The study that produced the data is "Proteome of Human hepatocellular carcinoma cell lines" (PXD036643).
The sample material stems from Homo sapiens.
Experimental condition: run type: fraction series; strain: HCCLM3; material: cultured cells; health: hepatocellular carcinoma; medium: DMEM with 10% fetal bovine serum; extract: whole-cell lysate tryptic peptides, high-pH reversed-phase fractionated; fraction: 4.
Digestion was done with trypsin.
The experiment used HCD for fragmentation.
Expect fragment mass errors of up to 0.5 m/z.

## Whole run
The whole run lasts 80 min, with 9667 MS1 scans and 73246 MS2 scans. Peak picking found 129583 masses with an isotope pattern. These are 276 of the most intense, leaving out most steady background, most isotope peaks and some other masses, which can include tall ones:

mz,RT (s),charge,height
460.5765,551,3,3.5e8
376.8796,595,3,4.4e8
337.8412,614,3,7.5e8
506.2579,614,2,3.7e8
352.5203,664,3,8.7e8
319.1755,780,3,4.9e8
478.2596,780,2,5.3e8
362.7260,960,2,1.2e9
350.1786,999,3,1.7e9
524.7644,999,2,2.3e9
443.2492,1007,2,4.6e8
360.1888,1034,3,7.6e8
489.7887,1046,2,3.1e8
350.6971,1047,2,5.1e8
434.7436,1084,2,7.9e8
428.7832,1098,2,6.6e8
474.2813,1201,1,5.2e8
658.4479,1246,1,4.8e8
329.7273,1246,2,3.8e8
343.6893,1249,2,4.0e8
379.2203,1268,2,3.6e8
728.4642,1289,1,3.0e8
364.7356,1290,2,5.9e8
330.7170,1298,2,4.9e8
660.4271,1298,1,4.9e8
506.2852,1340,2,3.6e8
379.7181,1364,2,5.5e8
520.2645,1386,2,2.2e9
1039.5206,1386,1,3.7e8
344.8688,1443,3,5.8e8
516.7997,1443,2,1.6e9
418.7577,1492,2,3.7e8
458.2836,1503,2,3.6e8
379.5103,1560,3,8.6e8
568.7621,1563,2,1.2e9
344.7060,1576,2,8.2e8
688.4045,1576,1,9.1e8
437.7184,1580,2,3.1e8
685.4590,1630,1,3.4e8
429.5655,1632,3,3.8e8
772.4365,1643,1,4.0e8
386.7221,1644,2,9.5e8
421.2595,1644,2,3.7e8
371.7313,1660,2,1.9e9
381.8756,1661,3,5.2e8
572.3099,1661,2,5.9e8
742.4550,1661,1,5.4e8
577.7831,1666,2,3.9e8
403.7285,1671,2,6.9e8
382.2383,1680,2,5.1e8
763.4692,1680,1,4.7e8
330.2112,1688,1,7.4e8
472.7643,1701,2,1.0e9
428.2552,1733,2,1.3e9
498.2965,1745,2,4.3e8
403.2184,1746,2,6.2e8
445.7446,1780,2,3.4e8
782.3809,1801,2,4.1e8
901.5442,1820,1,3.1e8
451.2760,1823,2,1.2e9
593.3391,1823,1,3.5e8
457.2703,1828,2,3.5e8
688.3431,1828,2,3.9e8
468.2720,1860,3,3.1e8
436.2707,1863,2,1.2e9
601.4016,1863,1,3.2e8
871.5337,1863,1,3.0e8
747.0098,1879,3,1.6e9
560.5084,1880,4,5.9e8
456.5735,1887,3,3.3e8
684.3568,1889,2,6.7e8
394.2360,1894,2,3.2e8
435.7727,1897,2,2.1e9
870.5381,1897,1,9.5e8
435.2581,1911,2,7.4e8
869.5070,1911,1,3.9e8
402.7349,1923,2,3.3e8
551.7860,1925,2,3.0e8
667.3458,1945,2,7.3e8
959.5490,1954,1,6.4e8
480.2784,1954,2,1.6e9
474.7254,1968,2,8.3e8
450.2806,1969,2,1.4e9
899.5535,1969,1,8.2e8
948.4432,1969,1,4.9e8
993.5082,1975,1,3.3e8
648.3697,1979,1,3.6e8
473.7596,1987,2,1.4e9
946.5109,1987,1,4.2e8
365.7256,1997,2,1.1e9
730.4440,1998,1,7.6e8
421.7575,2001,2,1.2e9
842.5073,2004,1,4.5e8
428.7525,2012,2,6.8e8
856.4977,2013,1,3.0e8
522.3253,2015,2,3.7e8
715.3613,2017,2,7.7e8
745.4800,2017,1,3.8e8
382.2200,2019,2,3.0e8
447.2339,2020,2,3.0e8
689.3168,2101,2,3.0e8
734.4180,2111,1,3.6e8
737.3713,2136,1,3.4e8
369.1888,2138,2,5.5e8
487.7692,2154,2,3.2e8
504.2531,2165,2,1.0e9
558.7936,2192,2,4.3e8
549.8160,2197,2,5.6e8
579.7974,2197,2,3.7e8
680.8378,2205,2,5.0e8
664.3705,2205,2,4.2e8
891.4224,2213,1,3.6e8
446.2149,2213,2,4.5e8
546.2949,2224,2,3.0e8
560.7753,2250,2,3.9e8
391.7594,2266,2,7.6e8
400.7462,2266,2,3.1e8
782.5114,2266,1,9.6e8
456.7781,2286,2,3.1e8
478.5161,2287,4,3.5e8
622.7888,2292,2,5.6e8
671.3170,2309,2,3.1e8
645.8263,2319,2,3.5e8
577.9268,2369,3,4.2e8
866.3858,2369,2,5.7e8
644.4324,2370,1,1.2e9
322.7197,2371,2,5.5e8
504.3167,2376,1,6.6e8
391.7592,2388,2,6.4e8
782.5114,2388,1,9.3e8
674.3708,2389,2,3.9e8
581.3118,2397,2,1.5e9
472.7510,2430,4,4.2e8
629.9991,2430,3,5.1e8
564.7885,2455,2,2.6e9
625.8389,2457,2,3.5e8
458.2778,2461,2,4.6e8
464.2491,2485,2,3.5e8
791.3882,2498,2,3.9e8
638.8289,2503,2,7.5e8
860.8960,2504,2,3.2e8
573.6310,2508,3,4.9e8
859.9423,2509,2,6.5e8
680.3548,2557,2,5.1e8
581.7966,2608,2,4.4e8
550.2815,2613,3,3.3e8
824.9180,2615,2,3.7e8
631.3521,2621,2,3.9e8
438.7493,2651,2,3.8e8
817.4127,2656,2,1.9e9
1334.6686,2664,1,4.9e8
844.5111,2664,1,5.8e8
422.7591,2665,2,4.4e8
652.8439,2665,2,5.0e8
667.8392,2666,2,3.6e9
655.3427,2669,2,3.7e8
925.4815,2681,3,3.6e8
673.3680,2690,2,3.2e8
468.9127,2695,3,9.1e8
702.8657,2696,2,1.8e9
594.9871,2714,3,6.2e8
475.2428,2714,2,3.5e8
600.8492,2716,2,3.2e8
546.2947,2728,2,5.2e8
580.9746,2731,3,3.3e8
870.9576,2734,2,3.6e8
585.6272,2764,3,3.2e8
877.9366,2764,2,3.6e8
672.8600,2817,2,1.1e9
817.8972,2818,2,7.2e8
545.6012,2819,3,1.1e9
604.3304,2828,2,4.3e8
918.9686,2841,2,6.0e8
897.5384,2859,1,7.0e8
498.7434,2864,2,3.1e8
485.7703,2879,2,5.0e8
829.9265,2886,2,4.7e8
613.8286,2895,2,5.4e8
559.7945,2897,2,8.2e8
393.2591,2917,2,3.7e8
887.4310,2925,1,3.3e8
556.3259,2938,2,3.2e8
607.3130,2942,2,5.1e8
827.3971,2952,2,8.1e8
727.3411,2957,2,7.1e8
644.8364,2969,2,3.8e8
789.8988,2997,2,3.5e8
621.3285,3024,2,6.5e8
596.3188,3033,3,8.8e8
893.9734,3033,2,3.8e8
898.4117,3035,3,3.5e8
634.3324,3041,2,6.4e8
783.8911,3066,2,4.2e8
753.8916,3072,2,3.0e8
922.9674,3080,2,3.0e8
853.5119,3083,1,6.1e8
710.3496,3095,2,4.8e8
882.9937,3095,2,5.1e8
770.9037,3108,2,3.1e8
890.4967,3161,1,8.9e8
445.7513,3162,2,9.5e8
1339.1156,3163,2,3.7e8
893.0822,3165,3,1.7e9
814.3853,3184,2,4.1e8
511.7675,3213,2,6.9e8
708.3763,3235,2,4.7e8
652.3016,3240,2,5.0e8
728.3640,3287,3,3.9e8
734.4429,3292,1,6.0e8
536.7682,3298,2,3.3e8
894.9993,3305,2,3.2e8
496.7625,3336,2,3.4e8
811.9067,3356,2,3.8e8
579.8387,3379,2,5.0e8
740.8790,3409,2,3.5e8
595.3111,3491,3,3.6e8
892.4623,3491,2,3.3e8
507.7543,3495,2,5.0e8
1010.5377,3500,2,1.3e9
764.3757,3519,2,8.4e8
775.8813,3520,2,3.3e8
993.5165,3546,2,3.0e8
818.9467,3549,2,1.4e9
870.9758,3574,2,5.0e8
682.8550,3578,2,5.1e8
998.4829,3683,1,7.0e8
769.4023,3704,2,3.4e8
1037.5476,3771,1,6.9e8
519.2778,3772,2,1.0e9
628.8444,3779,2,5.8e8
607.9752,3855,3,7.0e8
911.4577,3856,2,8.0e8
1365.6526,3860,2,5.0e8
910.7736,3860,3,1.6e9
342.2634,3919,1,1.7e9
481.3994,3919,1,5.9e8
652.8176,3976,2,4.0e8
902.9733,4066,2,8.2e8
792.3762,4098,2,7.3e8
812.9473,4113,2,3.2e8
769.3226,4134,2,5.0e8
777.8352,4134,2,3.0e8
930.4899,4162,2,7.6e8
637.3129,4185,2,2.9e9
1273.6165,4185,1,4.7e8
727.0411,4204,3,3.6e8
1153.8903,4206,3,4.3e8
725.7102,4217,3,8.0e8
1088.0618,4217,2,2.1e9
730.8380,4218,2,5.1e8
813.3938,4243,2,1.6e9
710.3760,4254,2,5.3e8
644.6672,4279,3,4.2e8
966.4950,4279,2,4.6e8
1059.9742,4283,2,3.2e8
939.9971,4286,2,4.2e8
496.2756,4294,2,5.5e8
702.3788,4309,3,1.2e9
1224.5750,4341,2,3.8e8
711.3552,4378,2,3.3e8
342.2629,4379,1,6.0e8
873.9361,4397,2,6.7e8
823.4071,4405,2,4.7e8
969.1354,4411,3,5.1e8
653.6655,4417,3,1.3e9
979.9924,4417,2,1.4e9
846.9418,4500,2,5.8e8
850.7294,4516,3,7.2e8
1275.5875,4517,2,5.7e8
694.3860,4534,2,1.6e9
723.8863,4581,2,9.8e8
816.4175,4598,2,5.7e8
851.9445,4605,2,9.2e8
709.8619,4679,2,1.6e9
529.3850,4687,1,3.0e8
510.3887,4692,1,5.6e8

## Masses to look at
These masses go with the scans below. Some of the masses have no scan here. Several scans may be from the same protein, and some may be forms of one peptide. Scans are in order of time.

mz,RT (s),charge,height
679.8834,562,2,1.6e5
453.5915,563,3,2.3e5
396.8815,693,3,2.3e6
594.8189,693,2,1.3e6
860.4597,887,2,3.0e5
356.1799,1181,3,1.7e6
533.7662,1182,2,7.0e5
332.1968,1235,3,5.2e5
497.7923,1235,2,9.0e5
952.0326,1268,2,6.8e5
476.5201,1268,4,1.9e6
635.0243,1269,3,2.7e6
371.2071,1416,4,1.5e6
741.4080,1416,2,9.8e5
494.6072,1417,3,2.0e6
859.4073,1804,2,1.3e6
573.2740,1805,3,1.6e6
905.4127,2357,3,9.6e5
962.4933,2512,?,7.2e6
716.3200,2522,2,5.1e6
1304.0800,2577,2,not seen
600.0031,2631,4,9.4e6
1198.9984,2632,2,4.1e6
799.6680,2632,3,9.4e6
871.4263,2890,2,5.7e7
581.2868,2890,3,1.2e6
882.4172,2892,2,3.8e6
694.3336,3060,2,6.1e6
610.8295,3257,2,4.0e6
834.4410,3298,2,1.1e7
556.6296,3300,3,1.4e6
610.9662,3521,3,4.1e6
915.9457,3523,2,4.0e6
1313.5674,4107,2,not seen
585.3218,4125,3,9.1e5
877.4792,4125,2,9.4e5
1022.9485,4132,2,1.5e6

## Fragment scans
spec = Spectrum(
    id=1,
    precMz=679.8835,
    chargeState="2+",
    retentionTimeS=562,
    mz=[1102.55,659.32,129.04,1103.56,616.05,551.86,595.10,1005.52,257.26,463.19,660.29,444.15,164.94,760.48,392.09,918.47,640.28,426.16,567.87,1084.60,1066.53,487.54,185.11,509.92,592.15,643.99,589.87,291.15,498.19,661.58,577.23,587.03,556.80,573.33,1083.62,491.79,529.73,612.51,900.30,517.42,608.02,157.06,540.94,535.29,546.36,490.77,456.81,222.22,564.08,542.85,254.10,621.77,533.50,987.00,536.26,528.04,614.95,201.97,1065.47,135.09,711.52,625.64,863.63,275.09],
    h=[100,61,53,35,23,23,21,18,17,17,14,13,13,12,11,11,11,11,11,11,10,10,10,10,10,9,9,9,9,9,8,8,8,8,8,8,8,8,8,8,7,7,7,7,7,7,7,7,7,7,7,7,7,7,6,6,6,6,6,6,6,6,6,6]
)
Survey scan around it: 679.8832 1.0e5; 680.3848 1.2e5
Top hit: KKPSSATPVATSGK [secure, 99%]
Peak annotations: 291.15 y_3 | 392.09 y_4 | 463.19 y_5 | 659.32 y_7 | 760.48 y_8 | 918.47 y_10 | 1005.52 y_11 | 1102.55 y_12 | 551.86 y_12 2+ | 616.05 y_13 2+ | 257.26 b_2 | 129.04 y_1-H2O | 1084.60 y_12-H2O | 660.29 y_7 iso1 | 1103.56 y_12 iso1

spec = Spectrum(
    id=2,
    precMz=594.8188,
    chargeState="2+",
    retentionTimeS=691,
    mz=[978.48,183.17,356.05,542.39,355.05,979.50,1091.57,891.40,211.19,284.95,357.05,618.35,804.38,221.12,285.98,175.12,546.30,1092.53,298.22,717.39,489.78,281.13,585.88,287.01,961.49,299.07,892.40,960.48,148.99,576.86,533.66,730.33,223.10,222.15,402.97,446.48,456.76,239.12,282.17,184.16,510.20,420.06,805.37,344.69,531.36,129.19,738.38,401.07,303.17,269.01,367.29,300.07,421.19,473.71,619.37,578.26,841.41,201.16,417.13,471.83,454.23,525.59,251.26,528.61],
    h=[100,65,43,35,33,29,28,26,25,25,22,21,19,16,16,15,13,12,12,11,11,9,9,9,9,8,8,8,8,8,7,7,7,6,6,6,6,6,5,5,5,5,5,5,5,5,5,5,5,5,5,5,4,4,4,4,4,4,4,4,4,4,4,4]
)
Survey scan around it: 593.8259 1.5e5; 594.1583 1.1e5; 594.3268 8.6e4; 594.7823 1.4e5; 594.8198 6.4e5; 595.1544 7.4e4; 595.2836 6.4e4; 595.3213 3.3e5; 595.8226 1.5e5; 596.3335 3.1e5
Top hit: PLSSSVSNNKR [secure, 99%]
Peak annotations: 175.12 y_1 | 303.17 y_2 | 417.13 y_3 | 531.36 y_4 | 618.35 y_5 | 717.39 y_6 | 804.38 y_7 | 891.40 y_8 | 978.48 y_9 | 489.78 y_9 2+ | 1091.57 y_10 | 546.30 y_10 2+ | 211.19 b_2 | 298.22 b_3 | 960.48 y_9-H2O | 961.49 y_9-NH3 | 281.13 b_3-NH3 | 367.29 b_4-H2O | 454.23 b_5-H2O | 183.17 a_2 | 585.88 parent-H2O 2+ | 619.37 y_5 iso1 | 805.37 y_7 iso1 | 892.40 y_8 iso1 | 979.50 y_9 iso1 | 1092.53 y_10 iso1

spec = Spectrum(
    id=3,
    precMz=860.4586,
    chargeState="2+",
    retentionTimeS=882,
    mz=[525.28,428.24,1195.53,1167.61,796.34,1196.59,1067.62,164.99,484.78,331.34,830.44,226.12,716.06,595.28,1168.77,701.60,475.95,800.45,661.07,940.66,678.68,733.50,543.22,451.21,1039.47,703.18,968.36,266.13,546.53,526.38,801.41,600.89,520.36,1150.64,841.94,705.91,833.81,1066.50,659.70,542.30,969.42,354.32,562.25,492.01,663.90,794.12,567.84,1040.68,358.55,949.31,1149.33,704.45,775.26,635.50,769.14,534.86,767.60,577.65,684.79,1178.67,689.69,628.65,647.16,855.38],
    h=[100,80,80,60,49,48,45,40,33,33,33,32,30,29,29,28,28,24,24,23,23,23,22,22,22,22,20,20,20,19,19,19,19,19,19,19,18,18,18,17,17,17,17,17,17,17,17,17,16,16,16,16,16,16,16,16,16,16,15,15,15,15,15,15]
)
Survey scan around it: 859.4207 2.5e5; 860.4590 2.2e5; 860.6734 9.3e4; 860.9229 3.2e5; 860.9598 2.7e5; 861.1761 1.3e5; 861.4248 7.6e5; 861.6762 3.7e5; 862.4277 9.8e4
Top hit: RGTHTTVSQVQPPPSK [secure, 99%]
Peak annotations: 331.34 y_3 | 428.24 y_4 | 525.28 y_5 | 1066.50 y_10 | 1167.61 y_11 | 968.36 b_9 | 1067.62 b_10 | 1195.53 b_11 | 1150.64 y_11-NH3 | 1178.67 b_11-NH3 | 526.38 y_5 iso1 | 1168.77 y_11 iso1 | 1196.59 b_11 iso1

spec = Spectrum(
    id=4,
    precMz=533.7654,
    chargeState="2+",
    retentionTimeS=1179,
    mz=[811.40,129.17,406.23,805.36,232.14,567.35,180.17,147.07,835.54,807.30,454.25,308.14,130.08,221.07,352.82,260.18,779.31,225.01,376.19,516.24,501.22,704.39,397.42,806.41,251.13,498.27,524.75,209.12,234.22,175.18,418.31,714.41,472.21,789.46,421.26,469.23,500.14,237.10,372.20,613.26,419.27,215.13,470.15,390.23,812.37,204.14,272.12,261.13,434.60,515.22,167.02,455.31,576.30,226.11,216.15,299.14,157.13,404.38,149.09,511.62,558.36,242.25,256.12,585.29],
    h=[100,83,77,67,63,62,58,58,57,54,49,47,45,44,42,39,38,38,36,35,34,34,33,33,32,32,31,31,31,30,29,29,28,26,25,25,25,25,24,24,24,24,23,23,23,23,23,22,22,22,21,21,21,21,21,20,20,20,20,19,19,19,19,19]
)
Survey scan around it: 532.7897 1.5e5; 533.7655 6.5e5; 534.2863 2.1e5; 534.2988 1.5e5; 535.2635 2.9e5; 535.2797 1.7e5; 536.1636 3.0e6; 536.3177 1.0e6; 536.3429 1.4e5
Top hit: AC[Carbamidomethyl]MHLGHLK [secure, 99%]
Peak annotations: 147.07 y_1 | 260.18 y_2 | 454.25 y_4 | 567.35 y_5 | 704.39 y_6 | 352.82 y_6 2+ | 835.54 y_7 | 418.31 y_7 2+ | 498.27 y_8 2+ | 232.14 b_2 | 500.14 b_4 | 613.26 b_5 | 807.30 b_7 | 242.25 y_2-H2O | 204.14 a_2 | 472.21 a_4 | 585.29 a_5 | 524.75 parent-H2O 2+

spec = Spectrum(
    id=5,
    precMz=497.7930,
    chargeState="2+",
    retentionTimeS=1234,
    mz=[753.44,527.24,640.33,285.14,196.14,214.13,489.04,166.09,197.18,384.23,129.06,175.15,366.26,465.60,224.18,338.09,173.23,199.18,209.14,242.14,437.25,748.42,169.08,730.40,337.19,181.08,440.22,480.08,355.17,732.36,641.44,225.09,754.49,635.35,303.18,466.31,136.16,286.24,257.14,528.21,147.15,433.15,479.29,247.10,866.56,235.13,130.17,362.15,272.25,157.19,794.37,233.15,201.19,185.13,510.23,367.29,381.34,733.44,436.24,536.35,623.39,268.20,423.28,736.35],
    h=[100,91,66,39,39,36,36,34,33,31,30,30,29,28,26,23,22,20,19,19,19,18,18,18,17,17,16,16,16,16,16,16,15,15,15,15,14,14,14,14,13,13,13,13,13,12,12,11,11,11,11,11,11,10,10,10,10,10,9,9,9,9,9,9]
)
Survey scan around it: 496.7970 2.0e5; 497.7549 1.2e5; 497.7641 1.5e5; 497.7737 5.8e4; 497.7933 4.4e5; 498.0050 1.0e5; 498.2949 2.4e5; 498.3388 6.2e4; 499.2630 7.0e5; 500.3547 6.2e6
Top hit: QLLISHQR [secure, 99%]
Peak annotations: 175.15 y_1 | 303.18 y_2 | 440.22 y_3 | 527.24 y_4 | 640.33 y_5 | 753.44 y_6 | 866.56 y_7 | 242.14 b_2 | 355.17 b_3 | 285.14 y_2-H2O | 510.23 y_4-NH3 | 224.18 b_2-H2O | 337.19 b_3-H2O | 214.13 a_2 | 489.04 parent-H2O 2+ | 528.21 y_4 iso1 | 641.44 y_5 iso1 | 754.49 y_6 iso1

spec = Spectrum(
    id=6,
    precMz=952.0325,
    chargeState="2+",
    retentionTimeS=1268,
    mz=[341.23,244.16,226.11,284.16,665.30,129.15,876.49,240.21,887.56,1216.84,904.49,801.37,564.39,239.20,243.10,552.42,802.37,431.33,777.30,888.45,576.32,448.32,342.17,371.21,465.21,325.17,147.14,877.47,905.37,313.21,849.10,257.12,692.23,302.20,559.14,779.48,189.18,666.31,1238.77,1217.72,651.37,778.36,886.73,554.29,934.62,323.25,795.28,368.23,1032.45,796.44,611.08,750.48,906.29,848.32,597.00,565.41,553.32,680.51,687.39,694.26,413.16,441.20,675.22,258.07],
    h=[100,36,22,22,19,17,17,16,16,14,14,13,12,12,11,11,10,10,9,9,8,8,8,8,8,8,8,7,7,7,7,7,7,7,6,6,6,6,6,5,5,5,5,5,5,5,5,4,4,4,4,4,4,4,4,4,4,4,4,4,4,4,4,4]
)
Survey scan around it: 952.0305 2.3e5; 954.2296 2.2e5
Top hit: STLEQKPSKPAAPQVPPK [secure, 99%]
Peak annotations: 147.14 y_1 | 244.16 y_2 | 341.23 y_3 | 665.30 y_6 | 904.49 y_9 | 1216.84 y_12 | 801.37 y_15 2+ | 189.18 b_2 | 302.20 b_3 | 431.33 b_4 | 559.14 b_5 | 687.39 b_6 | 1238.77 b_12 | 129.15 y_1-H2O | 226.11 y_2-H2O | 323.25 y_3-H2O | 887.56 y_9-NH3 | 284.16 b_3-H2O | 413.16 b_4-H2O | 666.31 y_6 iso1 | 888.45 y_9-NH3 iso1 | 905.37 y_9 iso1 | 1217.72 y_12 iso1

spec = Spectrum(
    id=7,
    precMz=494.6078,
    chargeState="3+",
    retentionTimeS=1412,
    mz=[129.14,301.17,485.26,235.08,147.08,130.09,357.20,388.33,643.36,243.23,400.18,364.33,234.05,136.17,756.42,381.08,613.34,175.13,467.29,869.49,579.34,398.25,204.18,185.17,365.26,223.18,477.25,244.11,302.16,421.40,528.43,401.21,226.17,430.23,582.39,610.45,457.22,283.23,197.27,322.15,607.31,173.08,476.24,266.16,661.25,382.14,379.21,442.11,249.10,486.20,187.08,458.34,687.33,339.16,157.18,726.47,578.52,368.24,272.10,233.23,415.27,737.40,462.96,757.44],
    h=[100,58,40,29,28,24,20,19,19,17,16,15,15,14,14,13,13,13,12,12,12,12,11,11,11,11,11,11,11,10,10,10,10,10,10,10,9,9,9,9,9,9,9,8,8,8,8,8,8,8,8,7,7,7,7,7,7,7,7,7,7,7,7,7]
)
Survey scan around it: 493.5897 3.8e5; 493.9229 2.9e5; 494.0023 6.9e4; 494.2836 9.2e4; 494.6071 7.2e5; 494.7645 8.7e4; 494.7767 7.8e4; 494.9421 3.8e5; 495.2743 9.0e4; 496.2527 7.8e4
Top hit: DFHKDILKPSPGK [secure, 99%]
Peak annotations: 147.08 y_1 | 204.18 y_2 | 301.17 y_3 | 388.33 y_4 | 485.26 y_5 | 613.34 y_6 | 726.47 y_7 | 610.45 y_11 2+ | 400.18 b_3 | 643.36 b_5 | 322.15 b_5 2+ | 756.42 b_6 | 869.49 b_7 | 129.14 y_1-H2O | 187.08 y_2-NH3 | 283.23 y_3-H2O | 467.29 y_5-H2O | 582.39 b_10-H2O 2+ | 235.08 a_2 | 243.23 y_5 2+ or y_7 3+ | 486.20 y_5 iso1 | 757.44 b_6 iso1

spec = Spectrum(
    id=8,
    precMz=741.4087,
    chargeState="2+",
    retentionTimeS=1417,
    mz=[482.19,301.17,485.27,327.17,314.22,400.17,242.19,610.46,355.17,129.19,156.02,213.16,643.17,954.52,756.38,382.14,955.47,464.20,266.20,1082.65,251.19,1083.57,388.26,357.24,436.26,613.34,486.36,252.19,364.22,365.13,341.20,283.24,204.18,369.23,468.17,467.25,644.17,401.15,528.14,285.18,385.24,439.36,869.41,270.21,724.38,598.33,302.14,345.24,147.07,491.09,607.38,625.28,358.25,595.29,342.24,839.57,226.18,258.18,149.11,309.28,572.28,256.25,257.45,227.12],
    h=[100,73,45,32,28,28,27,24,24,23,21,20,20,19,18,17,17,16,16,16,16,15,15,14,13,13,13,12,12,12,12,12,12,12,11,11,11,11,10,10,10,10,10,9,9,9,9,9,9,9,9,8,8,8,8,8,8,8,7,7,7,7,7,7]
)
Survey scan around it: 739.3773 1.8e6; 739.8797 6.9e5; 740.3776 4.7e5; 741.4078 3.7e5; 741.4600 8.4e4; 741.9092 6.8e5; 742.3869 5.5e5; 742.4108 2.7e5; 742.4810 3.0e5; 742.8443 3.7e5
Same neutral mass as scan 7, in a different charge state and at about the same time. The peaks in common include that scan's b_7, y_1, y_2, y_3, y_4, y_5, y_6 and y_11 2+.
Top hit: DFHKDILKPSPGK [secure, 99%]
Peak annotations: 147.07 y_1 | 204.18 y_2 | 301.17 y_3 | 388.26 y_4 | 485.27 y_5 | 613.34 y_6 | 839.57 y_8 | 954.52 y_9 | 1082.65 y_10 | 610.46 y_11 2+ | 400.17 b_3 | 528.14 b_4 | 643.17 b_5 | 756.38 b_6 | 869.41 b_7 | 129.19 y_1-H2O | 283.24 y_3-H2O | 467.25 y_5-H2O | 382.14 b_3-H2O | 625.28 b_5-H2O | 401.15 b_3 iso1 | 486.36 y_5 iso1 | 644.17 b_5 iso1

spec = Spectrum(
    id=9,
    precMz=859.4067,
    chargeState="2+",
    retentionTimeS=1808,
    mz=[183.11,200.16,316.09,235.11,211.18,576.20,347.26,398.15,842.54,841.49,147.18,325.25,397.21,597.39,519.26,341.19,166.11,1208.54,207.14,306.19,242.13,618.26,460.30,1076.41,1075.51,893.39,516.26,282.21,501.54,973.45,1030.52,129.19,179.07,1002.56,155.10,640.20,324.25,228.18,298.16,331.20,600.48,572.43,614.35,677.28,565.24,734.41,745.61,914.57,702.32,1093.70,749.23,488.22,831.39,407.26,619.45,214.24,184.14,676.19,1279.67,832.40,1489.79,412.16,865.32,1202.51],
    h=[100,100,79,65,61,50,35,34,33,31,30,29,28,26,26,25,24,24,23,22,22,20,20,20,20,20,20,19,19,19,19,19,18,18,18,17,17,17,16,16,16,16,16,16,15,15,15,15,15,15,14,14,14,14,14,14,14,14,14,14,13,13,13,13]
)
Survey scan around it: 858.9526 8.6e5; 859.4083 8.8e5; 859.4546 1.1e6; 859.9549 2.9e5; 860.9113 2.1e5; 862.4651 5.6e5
Top hit: PLPHATQGPAATPYHC[Carbamidomethyl] [probable, 85%]
Peak annotations: 179.07 y_1 | 316.09 y_2 | 576.20 y_4 | 677.28 y_5 | 973.45 y_9 | 1202.51 y_11 | 211.18 b_2 | 516.26 b_5 | 298.16 y_2-H2O | 183.11 a_2 | 488.22 a_5 | 745.61 b_7 or y_14-H2O 2+

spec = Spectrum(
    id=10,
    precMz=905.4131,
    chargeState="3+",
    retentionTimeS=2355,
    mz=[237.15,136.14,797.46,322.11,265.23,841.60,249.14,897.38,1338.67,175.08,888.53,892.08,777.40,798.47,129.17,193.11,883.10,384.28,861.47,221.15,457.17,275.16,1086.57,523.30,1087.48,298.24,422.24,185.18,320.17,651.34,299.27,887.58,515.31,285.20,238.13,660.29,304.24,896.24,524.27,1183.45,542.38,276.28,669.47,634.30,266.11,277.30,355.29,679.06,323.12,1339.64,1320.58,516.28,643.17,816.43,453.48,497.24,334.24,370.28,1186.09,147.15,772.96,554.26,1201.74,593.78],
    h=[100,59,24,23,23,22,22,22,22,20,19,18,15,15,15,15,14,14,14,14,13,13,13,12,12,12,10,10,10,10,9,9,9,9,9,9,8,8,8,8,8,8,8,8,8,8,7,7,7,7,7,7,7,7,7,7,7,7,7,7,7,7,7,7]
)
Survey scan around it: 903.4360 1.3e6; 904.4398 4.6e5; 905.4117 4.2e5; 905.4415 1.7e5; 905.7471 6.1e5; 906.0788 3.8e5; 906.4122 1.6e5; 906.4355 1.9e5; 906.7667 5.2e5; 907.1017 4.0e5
Top hit: TYGYYLGNPAEFHDSSDHHTFKK [secure, 99%]
Peak annotations: 147.15 y_1 | 275.16 y_2 | 422.24 y_3 | 523.30 y_4 | 660.29 y_5 | 797.46 y_6 | 1086.57 y_9 | 1338.67 y_11 | 892.08 y_15 2+ | 265.23 b_2 | 322.11 b_3 | 515.31 b_9 2+ | 1320.58 y_11-H2O | 883.10 y_15-H2O 2+ | 304.24 b_3-H2O | 237.15 a_2 | 136.14 immonium Y | 798.47 y_6 iso1 | 1339.64 y_11 iso1

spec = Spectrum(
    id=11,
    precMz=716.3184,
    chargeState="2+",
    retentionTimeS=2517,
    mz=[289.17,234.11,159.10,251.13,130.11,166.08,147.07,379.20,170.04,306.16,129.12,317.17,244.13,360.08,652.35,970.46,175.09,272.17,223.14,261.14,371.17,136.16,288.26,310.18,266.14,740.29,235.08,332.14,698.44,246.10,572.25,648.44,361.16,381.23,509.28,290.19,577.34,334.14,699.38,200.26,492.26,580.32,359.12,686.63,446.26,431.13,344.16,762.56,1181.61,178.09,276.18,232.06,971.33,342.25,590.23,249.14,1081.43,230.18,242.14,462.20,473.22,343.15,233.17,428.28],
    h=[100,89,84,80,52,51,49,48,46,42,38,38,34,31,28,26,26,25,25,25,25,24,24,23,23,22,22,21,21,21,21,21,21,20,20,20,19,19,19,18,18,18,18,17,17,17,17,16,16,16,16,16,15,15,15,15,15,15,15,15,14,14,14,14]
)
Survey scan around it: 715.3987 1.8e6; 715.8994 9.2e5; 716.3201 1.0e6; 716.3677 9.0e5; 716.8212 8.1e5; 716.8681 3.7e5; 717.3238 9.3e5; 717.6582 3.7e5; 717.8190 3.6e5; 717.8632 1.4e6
Top hit: WFQTEC[Carbamidomethyl]AQAYK [secure, 99%]
Peak annotations: 147.07 y_1 | 310.18 y_2 | 381.23 y_3 | 509.28 y_4 | 580.32 y_5 | 740.29 y_6 | 970.46 y_8 | 334.14 b_2 | 462.20 b_3 | 129.12 y_1-H2O | 130.11 y_1-NH3 | 492.26 y_4-NH3 | 1081.43 y_9-NH3 | 306.16 a_2 | 136.16 immonium Y | 971.33 y_8 iso1

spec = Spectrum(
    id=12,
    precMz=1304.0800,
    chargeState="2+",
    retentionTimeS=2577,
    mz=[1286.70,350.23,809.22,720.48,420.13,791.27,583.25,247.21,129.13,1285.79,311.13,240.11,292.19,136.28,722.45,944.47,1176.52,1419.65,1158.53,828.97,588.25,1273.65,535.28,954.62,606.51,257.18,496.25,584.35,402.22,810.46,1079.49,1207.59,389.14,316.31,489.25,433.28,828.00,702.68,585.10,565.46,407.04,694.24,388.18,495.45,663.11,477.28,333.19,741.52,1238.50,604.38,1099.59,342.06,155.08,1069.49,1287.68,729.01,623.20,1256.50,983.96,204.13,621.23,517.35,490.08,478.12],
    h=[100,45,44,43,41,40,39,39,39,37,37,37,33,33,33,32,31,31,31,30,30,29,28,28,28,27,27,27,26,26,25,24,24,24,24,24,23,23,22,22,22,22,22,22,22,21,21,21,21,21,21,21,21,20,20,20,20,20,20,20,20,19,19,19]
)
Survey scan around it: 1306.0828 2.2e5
Top hit: KQYDAYGSAGFDPGASGSQHSYWK [secure, 99%]
Peak annotations: 333.19 y_2 | 496.25 y_3 | 583.25 y_4 | 720.48 y_5 | 1079.49 y_9 | 1207.59 y_11 | 1419.65 y_13 | 257.18 b_2 | 420.13 b_3 | 535.28 b_4 | 606.51 b_5 | 944.47 b_19 2+ | 129.13 y_1-H2O | 240.11 b_2-NH3 | 402.22 b_3-H2O | 517.35 b_4-H2O | 588.25 b_5-H2O | 809.22 b_7-NH3 | 741.52 a_6 | 136.28 immonium Y

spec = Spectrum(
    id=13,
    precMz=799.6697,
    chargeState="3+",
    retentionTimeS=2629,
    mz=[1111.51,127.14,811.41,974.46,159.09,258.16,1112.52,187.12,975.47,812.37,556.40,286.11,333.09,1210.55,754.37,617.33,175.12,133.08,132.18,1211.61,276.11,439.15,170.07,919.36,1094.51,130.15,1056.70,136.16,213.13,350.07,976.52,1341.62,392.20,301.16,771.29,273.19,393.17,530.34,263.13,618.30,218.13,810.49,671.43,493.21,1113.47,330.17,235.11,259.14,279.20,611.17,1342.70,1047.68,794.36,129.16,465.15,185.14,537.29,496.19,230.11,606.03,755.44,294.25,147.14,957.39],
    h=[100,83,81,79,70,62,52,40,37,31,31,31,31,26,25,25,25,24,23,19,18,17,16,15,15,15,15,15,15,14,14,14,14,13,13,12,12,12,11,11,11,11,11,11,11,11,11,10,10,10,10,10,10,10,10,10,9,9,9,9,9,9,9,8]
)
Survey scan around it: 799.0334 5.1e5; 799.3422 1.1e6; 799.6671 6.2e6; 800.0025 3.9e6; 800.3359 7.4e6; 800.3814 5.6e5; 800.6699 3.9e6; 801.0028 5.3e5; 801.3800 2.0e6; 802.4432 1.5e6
Top hit: VWC[Carbamidomethyl]DGC[Carbamidomethyl]YDMVHYGHSNQLR [secure, 98%]
Peak annotations: 175.12 y_1 | 530.34 y_4 | 617.33 y_5 | 754.37 y_6 | 811.41 y_7 | 974.46 y_8 | 1111.51 y_9 | 556.40 y_9 2+ | 1210.55 y_10 | 606.03 y_10 2+ | 1341.62 y_11 | 671.43 y_11 2+ | 810.49 y_13 2+ | 919.36 y_15 2+ | 1056.70 y_17 2+ | 286.11 b_2 | 957.39 y_8-NH3 | 1094.51 y_9-NH3 | 258.16 a_2 | 136.16 immonium Y | 159.09 immonium W | 755.44 y_6 iso1 | 812.37 y_7 iso1 | 975.47 y_8 iso1 | 1112.52 y_9 iso1 | 1211.61 y_10 iso1 | 1342.70 y_11 iso1

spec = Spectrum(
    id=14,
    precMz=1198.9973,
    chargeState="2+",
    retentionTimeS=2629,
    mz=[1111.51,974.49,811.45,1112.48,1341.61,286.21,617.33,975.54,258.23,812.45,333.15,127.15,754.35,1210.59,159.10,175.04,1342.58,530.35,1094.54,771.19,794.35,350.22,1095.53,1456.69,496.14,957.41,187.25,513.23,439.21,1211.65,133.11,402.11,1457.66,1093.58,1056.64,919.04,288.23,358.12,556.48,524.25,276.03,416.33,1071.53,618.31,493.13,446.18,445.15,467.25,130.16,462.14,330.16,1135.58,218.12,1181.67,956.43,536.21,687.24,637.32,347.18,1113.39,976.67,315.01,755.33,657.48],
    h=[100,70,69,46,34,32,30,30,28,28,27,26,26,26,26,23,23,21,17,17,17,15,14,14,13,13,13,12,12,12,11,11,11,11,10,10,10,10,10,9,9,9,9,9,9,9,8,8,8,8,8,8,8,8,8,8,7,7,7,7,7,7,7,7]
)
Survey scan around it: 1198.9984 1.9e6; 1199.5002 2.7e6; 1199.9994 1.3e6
Same neutral mass as scan 13, at another charge and at about the same time. Recurring here: scan 13's y_7, y_8, y_9, y_9 2+, y_10, y_11, y_15 2+ and y_17 2+.
Top hit: VWC[Carbamidomethyl]DGC[Carbamidomethyl]YDMVHYGHSNQLR [secure, 99%]
Peak annotations: 175.04 y_1 | 288.23 y_2 | 416.33 y_3 | 530.35 y_4 | 617.33 y_5 | 754.35 y_6 | 811.45 y_7 | 974.49 y_8 | 1111.51 y_9 | 556.48 y_9 2+ | 1210.59 y_10 | 1341.61 y_11 | 1456.69 y_12 | 919.04 y_15 2+ | 1056.64 y_17 2+ | 286.21 b_2 | 446.18 b_3 | 513.23 y_4-NH3 | 794.35 y_7-NH3 | 956.43 y_8-H2O | 957.41 y_8-NH3 | 1093.58 y_9-H2O | 1094.54 y_9-NH3 | 258.23 a_2 | 159.10 immonium W | 755.33 y_6 iso1 | 812.45 y_7 iso1 | 975.54 y_8 iso1 | 1095.53 y_9-NH3 iso1 | 1112.48 y_9 iso1 | 1211.65 y_10 iso1 | 1342.58 y_11 iso1 | 1457.66 y_12 iso1

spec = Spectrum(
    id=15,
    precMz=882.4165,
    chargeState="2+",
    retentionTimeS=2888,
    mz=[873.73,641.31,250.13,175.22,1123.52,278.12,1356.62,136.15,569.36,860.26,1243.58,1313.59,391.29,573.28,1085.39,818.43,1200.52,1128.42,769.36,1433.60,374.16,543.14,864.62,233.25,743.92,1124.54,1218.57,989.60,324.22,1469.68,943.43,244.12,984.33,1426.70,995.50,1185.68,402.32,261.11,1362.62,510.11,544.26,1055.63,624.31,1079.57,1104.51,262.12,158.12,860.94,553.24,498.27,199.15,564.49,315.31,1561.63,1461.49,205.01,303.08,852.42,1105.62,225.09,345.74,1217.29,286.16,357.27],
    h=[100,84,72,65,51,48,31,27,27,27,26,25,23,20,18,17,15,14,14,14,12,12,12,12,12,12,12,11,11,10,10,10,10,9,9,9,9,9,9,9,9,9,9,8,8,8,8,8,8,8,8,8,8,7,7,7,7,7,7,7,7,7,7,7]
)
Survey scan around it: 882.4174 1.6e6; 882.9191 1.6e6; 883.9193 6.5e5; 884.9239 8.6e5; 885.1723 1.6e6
Top hit: NYILDQTNVYGSAQR and a sodium ion in place of a proton (+21.982 Da), position not fixed by the fragments [probable, 90%]
Peak annotations: 175.22 y_1 | 303.08 y_2 | 995.50 y_9 | 498.27 y_9 2+ | 1123.52 y_10 | 743.92 y_13 2+ | 278.12 b_2 | 391.29 b_3 | 641.31 b_5 | 769.36 b_6 | 984.33 b_8 | 158.12 y_1-NH3 | 286.16 y_2-NH3 | 357.27 y_3-NH3 | 553.24 y_10-H2O 2+ | 1243.58 y_11-NH3 | 1356.62 y_12-NH3 | 1469.68 y_13-NH3 | 261.11 b_2-NH3 | 624.31 b_5-NH3 | 852.42 b_7-H2O | 250.13 a_2 | 1218.57 a_10 | 1362.62 a_12 | 374.16 b_3-NH3 or y_3 | 873.73 parent-H2O 2+ | 136.15 immonium Y | 1124.54 y_10 iso1

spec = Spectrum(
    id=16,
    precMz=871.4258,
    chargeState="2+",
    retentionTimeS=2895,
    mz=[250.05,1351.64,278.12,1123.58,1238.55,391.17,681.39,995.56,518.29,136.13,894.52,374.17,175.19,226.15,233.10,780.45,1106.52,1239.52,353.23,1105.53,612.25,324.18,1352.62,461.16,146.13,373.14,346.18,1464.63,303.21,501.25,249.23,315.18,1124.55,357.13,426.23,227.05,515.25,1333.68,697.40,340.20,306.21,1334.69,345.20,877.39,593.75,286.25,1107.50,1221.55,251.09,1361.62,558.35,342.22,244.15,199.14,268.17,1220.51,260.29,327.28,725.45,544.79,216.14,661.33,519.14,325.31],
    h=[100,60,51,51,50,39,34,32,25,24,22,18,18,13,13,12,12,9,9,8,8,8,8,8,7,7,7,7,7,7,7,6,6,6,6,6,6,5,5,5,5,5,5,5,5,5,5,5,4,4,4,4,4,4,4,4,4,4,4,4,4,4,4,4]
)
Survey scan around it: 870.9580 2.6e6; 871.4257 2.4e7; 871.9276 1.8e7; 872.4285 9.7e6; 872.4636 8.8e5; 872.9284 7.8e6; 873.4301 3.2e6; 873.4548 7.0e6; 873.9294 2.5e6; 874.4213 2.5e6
Relative to scan 15, this peptide measures about 21.98 Da lighter. The peaks in common include scan 15's b_2, b_3, y_1, y_2, y_9 and y_10.
Top hit: NYILDQTNVYGSAQR [secure, 99%]
Peak annotations: 175.19 y_1 | 303.21 y_2 | 461.16 y_4 | 518.29 y_5 | 681.39 y_6 | 780.45 y_7 | 894.52 y_8 | 995.56 y_9 | 1123.58 y_10 | 1238.55 y_11 | 1351.64 y_12 | 1464.63 y_13 | 278.12 b_2 | 391.17 b_3 | 286.25 y_2-NH3 | 357.13 y_3-NH3 | 501.25 y_5-NH3 | 877.39 y_8-NH3 | 1105.53 y_10-H2O | 1106.52 y_10-NH3 | 1220.51 y_11-H2O | 1221.55 y_11-NH3 | 1333.68 y_12-H2O | 373.14 b_3-H2O | 250.05 a_2 | 374.17 b_3-NH3 or y_3 | 136.13 immonium Y | 519.14 y_5 iso1 | 1107.50 y_10-NH3 iso1 | 1124.55 y_10 iso1 | 1239.52 y_11 iso1 | 1352.62 y_12 iso1

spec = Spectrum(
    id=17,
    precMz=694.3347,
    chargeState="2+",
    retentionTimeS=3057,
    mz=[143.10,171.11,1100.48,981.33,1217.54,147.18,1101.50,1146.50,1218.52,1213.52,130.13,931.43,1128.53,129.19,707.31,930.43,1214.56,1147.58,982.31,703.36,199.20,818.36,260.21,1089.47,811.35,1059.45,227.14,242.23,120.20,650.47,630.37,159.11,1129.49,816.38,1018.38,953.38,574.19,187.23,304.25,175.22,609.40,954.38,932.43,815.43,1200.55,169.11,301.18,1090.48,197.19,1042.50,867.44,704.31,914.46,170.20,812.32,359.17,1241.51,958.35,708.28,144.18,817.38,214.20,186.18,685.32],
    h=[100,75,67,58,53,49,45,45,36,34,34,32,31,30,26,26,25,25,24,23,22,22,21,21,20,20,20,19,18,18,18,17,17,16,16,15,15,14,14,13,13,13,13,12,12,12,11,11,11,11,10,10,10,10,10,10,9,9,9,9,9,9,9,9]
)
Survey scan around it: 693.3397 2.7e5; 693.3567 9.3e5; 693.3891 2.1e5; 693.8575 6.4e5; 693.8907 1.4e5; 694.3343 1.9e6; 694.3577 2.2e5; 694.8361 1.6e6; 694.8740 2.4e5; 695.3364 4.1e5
Top hit: AVASQLDC[Carbamidomethyl]NFLK plus a sodium ion in place of a proton (+21.982 Da), site not determined [probable, 90%]
Peak annotations: 147.18 y_1 | 260.21 y_2 | 818.36 y_6 | 931.43 y_7 | 1059.45 y_8 | 1146.50 y_9 | 1217.54 y_10 | 609.40 y_10 2+ | 171.11 b_2 | 707.31 b_7 | 867.44 b_8 | 981.33 b_9 | 1128.53 b_10 | 1241.51 b_11 | 129.19 y_1-H2O | 130.13 y_1-NH3 | 1042.50 y_8-NH3 | 1200.55 y_10-NH3 | 143.10 a_2 | 214.20 a_3 | 301.18 a_4 | 953.38 a_9 | 242.23 b_3 or y_2-H2O | 685.32 parent-H2O 2+ | 120.20 immonium F | 708.28 b_7 iso1 | 932.43 y_7 iso1 | 982.31 b_9 iso1 | 1147.58 y_9 iso1 | 1218.52 y_10 iso1

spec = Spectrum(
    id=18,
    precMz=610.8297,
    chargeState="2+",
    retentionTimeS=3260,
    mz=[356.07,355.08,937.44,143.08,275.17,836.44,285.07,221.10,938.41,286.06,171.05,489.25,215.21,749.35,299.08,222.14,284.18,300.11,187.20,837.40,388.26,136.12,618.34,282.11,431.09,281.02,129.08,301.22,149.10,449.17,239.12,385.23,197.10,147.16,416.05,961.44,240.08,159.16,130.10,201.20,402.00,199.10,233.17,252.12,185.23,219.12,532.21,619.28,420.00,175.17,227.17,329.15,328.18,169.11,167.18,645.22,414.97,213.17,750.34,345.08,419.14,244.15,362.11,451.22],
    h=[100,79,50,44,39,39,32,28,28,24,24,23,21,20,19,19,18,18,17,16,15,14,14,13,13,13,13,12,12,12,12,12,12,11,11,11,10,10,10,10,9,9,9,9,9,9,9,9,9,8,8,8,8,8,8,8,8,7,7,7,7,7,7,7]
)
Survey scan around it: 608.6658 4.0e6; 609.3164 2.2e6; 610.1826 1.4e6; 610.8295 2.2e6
Top hit: GLITSMETIGAK [secure, 99%]
Peak annotations: 147.16 y_1 | 275.17 y_3 | 388.26 y_4 | 489.25 y_5 | 618.34 y_6 | 749.35 y_7 | 836.44 y_8 | 937.44 y_9 | 171.05 b_2 | 284.18 b_3 | 385.23 b_4 | 129.08 y_1-H2O | 143.08 a_2 | 750.34 y_7 iso1 | 837.40 y_8 iso1 | 938.41 y_9 iso1

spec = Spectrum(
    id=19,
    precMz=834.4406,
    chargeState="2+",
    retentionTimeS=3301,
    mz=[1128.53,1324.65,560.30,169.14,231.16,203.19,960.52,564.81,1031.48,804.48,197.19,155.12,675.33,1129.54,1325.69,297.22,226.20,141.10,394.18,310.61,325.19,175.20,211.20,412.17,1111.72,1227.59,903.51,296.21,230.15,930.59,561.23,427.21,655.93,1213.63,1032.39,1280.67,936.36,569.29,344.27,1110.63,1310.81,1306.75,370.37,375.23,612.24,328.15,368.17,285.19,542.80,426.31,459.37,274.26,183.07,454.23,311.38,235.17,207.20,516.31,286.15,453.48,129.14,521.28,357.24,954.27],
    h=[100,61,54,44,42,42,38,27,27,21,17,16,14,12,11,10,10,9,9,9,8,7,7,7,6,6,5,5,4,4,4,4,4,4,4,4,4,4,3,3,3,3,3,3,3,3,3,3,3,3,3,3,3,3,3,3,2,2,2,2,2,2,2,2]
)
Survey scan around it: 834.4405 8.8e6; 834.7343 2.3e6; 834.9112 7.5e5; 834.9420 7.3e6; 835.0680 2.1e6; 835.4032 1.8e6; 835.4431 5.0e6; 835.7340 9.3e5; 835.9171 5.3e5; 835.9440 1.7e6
Top hit: VMIPVPAGVEDGQTVR [secure, 99%]
Peak annotations: 175.20 y_1 | 274.26 y_2 | 375.23 y_3 | 560.30 y_5 | 675.33 y_6 | 804.48 y_7 | 903.51 y_8 | 960.52 y_9 | 1031.48 y_10 | 516.31 y_10 2+ | 1128.53 y_11 | 564.81 y_11 2+ | 1227.59 y_12 | 1324.65 y_13 | 231.16 b_2 | 344.27 b_3 | 357.24 y_3-H2O | 1110.63 y_11-H2O | 1306.75 y_13-H2O | 203.19 a_2 | 561.23 y_5 iso1 | 1032.39 y_10 iso1 | 1129.54 y_11 iso1 | 1325.69 y_13 iso1

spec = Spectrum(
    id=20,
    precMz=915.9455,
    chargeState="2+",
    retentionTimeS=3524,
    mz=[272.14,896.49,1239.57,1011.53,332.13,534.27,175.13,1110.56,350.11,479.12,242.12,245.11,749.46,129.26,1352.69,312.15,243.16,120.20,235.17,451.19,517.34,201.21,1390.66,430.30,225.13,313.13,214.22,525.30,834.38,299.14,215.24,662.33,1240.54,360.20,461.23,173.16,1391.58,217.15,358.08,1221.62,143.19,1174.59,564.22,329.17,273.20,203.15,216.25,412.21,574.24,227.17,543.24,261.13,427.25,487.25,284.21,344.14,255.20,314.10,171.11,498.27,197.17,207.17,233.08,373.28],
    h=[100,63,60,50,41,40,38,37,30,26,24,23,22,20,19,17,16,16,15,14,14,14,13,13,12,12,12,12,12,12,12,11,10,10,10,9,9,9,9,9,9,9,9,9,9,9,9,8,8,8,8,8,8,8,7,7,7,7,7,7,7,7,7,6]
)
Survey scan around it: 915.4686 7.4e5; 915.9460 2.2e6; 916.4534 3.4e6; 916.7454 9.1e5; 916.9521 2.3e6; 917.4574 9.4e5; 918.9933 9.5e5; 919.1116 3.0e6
Top hit: FSDEIEVDFSKPYVR [secure, 99%]
Peak annotations: 175.13 y_1 | 534.27 y_4 | 662.33 y_5 | 749.46 y_6 | 896.49 y_7 | 1011.53 y_8 | 1110.56 y_9 | 1239.57 y_10 | 1352.69 y_11 | 235.17 b_2 | 350.11 b_3 | 479.12 b_4 | 517.34 y_4-NH3 | 1221.62 y_10-H2O | 217.15 b_2-H2O | 332.13 b_3-H2O | 461.23 b_4-H2O | 574.24 b_5-H2O | 207.17 a_2 | 451.19 a_4 | 564.22 a_5 | 1240.54 y_10 iso1

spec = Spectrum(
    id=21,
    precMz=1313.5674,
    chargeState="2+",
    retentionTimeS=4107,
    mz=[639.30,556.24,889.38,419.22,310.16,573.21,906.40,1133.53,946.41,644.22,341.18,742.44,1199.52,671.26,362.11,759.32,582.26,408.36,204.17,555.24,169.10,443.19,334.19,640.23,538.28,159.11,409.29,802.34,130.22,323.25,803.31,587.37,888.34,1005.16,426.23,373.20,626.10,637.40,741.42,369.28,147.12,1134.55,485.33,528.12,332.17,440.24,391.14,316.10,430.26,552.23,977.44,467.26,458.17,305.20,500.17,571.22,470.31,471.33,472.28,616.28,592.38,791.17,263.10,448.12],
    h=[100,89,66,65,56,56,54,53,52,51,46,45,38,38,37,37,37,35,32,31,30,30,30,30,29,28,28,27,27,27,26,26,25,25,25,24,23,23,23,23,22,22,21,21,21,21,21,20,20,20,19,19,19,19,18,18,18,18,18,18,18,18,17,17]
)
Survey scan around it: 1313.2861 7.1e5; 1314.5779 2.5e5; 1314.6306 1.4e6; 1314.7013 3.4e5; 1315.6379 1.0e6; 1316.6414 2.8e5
Top hit: WSLDSC[Carbamidomethyl]STQLGEEPFSYGYGGTGK [probable, 90%]
Peak annotations: 147.12 y_1 | 204.17 y_2 | 305.20 y_3 | 362.11 y_4 | 419.22 y_5 | 582.26 y_6 | 639.30 y_7 | 802.34 y_8 | 889.38 y_9 | 1133.53 y_11 | 369.28 b_3-H2O | 571.22 b_5-H2O | 640.23 y_7 iso1 | 1134.55 y_11 iso1

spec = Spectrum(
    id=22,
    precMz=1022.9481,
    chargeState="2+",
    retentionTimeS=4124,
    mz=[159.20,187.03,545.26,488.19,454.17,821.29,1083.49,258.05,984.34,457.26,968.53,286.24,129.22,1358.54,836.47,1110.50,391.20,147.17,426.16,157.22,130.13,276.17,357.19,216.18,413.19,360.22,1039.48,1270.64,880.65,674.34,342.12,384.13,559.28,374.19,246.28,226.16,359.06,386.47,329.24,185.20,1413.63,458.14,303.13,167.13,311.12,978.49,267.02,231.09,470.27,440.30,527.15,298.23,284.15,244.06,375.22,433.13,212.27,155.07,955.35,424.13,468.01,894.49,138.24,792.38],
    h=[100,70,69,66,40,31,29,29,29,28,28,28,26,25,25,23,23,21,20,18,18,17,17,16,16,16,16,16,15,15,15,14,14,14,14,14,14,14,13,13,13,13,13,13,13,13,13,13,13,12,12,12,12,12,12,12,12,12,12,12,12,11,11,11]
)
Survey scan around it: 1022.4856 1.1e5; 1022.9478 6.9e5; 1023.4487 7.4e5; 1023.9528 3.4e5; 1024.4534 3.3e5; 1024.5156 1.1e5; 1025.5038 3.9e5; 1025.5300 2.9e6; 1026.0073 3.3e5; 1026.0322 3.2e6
Top hit: SVVSQSVC[Carbamidomethyl]DYFFEAQEK plus a sodium ion in place of a proton (+21.982 Da), site not determined [uncertain, 40%]
Peak annotations: 147.17 y_1 | 276.17 y_2 | 1358.54 y_10 | 880.65 y_14 2+ | 187.03 b_2 | 286.24 b_3 | 984.34 b_9 | 457.26 y_4-H2O | 159.20 a_2 | 1413.63 a_12

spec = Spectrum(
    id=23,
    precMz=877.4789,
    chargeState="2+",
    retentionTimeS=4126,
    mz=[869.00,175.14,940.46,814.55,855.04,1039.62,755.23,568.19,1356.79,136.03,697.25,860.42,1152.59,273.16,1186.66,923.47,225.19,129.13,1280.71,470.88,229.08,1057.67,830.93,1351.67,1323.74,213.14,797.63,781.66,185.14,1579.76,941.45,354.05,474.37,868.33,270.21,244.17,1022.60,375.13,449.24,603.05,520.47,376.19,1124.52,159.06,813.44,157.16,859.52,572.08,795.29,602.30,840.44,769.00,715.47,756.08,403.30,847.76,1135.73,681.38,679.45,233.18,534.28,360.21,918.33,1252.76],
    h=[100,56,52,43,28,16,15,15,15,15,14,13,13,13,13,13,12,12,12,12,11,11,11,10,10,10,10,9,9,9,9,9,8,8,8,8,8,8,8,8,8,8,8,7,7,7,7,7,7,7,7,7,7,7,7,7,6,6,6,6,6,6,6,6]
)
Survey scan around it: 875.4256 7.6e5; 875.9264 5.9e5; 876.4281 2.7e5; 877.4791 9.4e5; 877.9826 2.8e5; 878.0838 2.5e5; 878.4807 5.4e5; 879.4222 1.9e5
Top hit: RLQGLEQDVLQAIDR [secure, 99%]
Peak annotations: 175.14 y_1 | 403.30 y_3 | 474.37 y_4 | 602.30 y_5 | 715.47 y_6 | 814.55 y_7 | 1057.67 y_9 | 1186.66 y_10 | 1356.79 y_12 | 270.21 b_2 | 568.19 b_5 | 697.25 b_6 | 940.46 b_8 | 470.88 b_8 2+ | 1039.62 b_9 | 1152.59 b_10 | 1280.71 b_11 | 1351.67 b_12 | 1579.76 b_14 | 157.16 y_1-H2O | 273.16 y_2-NH3 | 679.45 b_6-H2O | 923.47 b_8-NH3 | 1022.60 b_9-NH3 | 1135.73 b_10-NH3 | 129.13 a_1 | 1252.76 a_11 | 1323.74 a_12 | 868.33 parent-H2O 2+ | 941.45 b_8 iso1

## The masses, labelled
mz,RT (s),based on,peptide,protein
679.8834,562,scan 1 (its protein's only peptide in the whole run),KKPSSATPVATSGK,REXO1 (rests on one peptide)
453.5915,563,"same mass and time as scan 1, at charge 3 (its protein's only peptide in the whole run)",KKPSSATPVATSGK,REXO1 (rests on one peptide)
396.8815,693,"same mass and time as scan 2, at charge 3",PLSSSVSNNKR,YTHDC1
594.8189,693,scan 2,PLSSSVSNNKR,YTHDC1
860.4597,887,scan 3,RGTHTTVSQVQPPPSK,NCKIPSD
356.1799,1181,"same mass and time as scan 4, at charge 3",AC[Carbamidomethyl]MHLGHLK,FAM83G
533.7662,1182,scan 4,AC[Carbamidomethyl]MHLGHLK,FAM83G
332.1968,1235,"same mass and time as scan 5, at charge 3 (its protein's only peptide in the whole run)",QLLISHQR,RPP30 (rests on one peptide)
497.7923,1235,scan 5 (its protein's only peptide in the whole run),QLLISHQR,RPP30 (rests on one peptide)
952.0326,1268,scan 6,STLEQKPSKPAAPQVPPK,CD2AP
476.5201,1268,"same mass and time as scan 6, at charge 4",STLEQKPSKPAAPQVPPK,CD2AP
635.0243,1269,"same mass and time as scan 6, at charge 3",STLEQKPSKPAAPQVPPK,CD2AP
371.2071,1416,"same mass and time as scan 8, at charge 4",DFHKDILKPSPGK,SLC6A6
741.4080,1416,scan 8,DFHKDILKPSPGK,SLC6A6
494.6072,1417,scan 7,DFHKDILKPSPGK,SLC6A6
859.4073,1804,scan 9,PLPHATQGPAATPYHC[Carbamidomethyl],MRPL4
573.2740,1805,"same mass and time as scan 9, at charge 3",PLPHATQGPAATPYHC[Carbamidomethyl],MRPL4
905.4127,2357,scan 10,TYGYYLGNPAEFHDSSDHHTFKK,RCN1
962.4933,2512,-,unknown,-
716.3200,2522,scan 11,WFQTEC[Carbamidomethyl]AQAYK,NAA15
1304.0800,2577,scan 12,KQYDAYGSAGFDPGASGSQHSYWK,DNAJA3
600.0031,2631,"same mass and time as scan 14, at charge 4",VWC[Carbamidomethyl]DGC[Carbamidomethyl]YDMVHYGHSNQLR,PCYT2
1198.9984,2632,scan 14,VWC[Carbamidomethyl]DGC[Carbamidomethyl]YDMVHYGHSNQLR,PCYT2
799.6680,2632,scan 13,VWC[Carbamidomethyl]DGC[Carbamidomethyl]YDMVHYGHSNQLR,PCYT2
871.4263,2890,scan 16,NYILDQTNVYGSAQR,HNRNPUL1
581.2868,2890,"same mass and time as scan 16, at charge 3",NYILDQTNVYGSAQR,HNRNPUL1
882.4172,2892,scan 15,"NYILDQTNVYGSAQR, carrying a sodium ion in place of a proton (+21.982 Da) at an undetermined site",HNRNPUL1
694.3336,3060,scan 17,AVASQLDC[Carbamidomethyl]NFLK + a sodium ion in place of a proton (+21.982 Da) (site open),PSMC6
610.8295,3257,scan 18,GLITSMETIGAK,EXOC7
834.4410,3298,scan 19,VMIPVPAGVEDGQTVR,DNAJA3
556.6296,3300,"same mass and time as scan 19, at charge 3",VMIPVPAGVEDGQTVR,DNAJA3
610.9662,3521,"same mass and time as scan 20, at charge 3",FSDEIEVDFSKPYVR,PCYT1A
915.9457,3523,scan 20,FSDEIEVDFSKPYVR,PCYT1A
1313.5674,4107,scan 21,WSLDSC[Carbamidomethyl]STQLGEEPFSYGYGGTGK,HNRNPUL1
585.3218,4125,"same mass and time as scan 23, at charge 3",RLQGLEQDVLQAIDR,NCKIPSD
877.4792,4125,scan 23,RLQGLEQDVLQAIDR,NCKIPSD
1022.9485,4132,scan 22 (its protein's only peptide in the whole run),"SVVSQSVC[Carbamidomethyl]DYFFEAQEK, carrying a sodium ion in place of a proton (+21.982 Da) at an undetermined site (only a guess)","AP3M1, if the peptide is right (rests on one peptide)"

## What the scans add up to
- Scans 3 and 23: 2 peptides of NCK-interacting protein with SH3 domain (NCKIPSD, Q9NZQ3). These scans cover residues 55-69 and 249-264 of its 722 residues.
- Scans 12 and 19: 2 peptides of DnaJ homolog subfamily A member 3, mitochondrial (DNAJA3, Q96EY1). These scans cover residues 152-175 and 304-319 of its 480 residues.
- Scans 15, 16 and 21: 2 peptides of Heterogeneous nuclear ribonucleoprotein U-like protein 1 (HNRNPUL1, Q9BUJ2). These scans cover residues 286-309 and 501-515 of its 856 residues.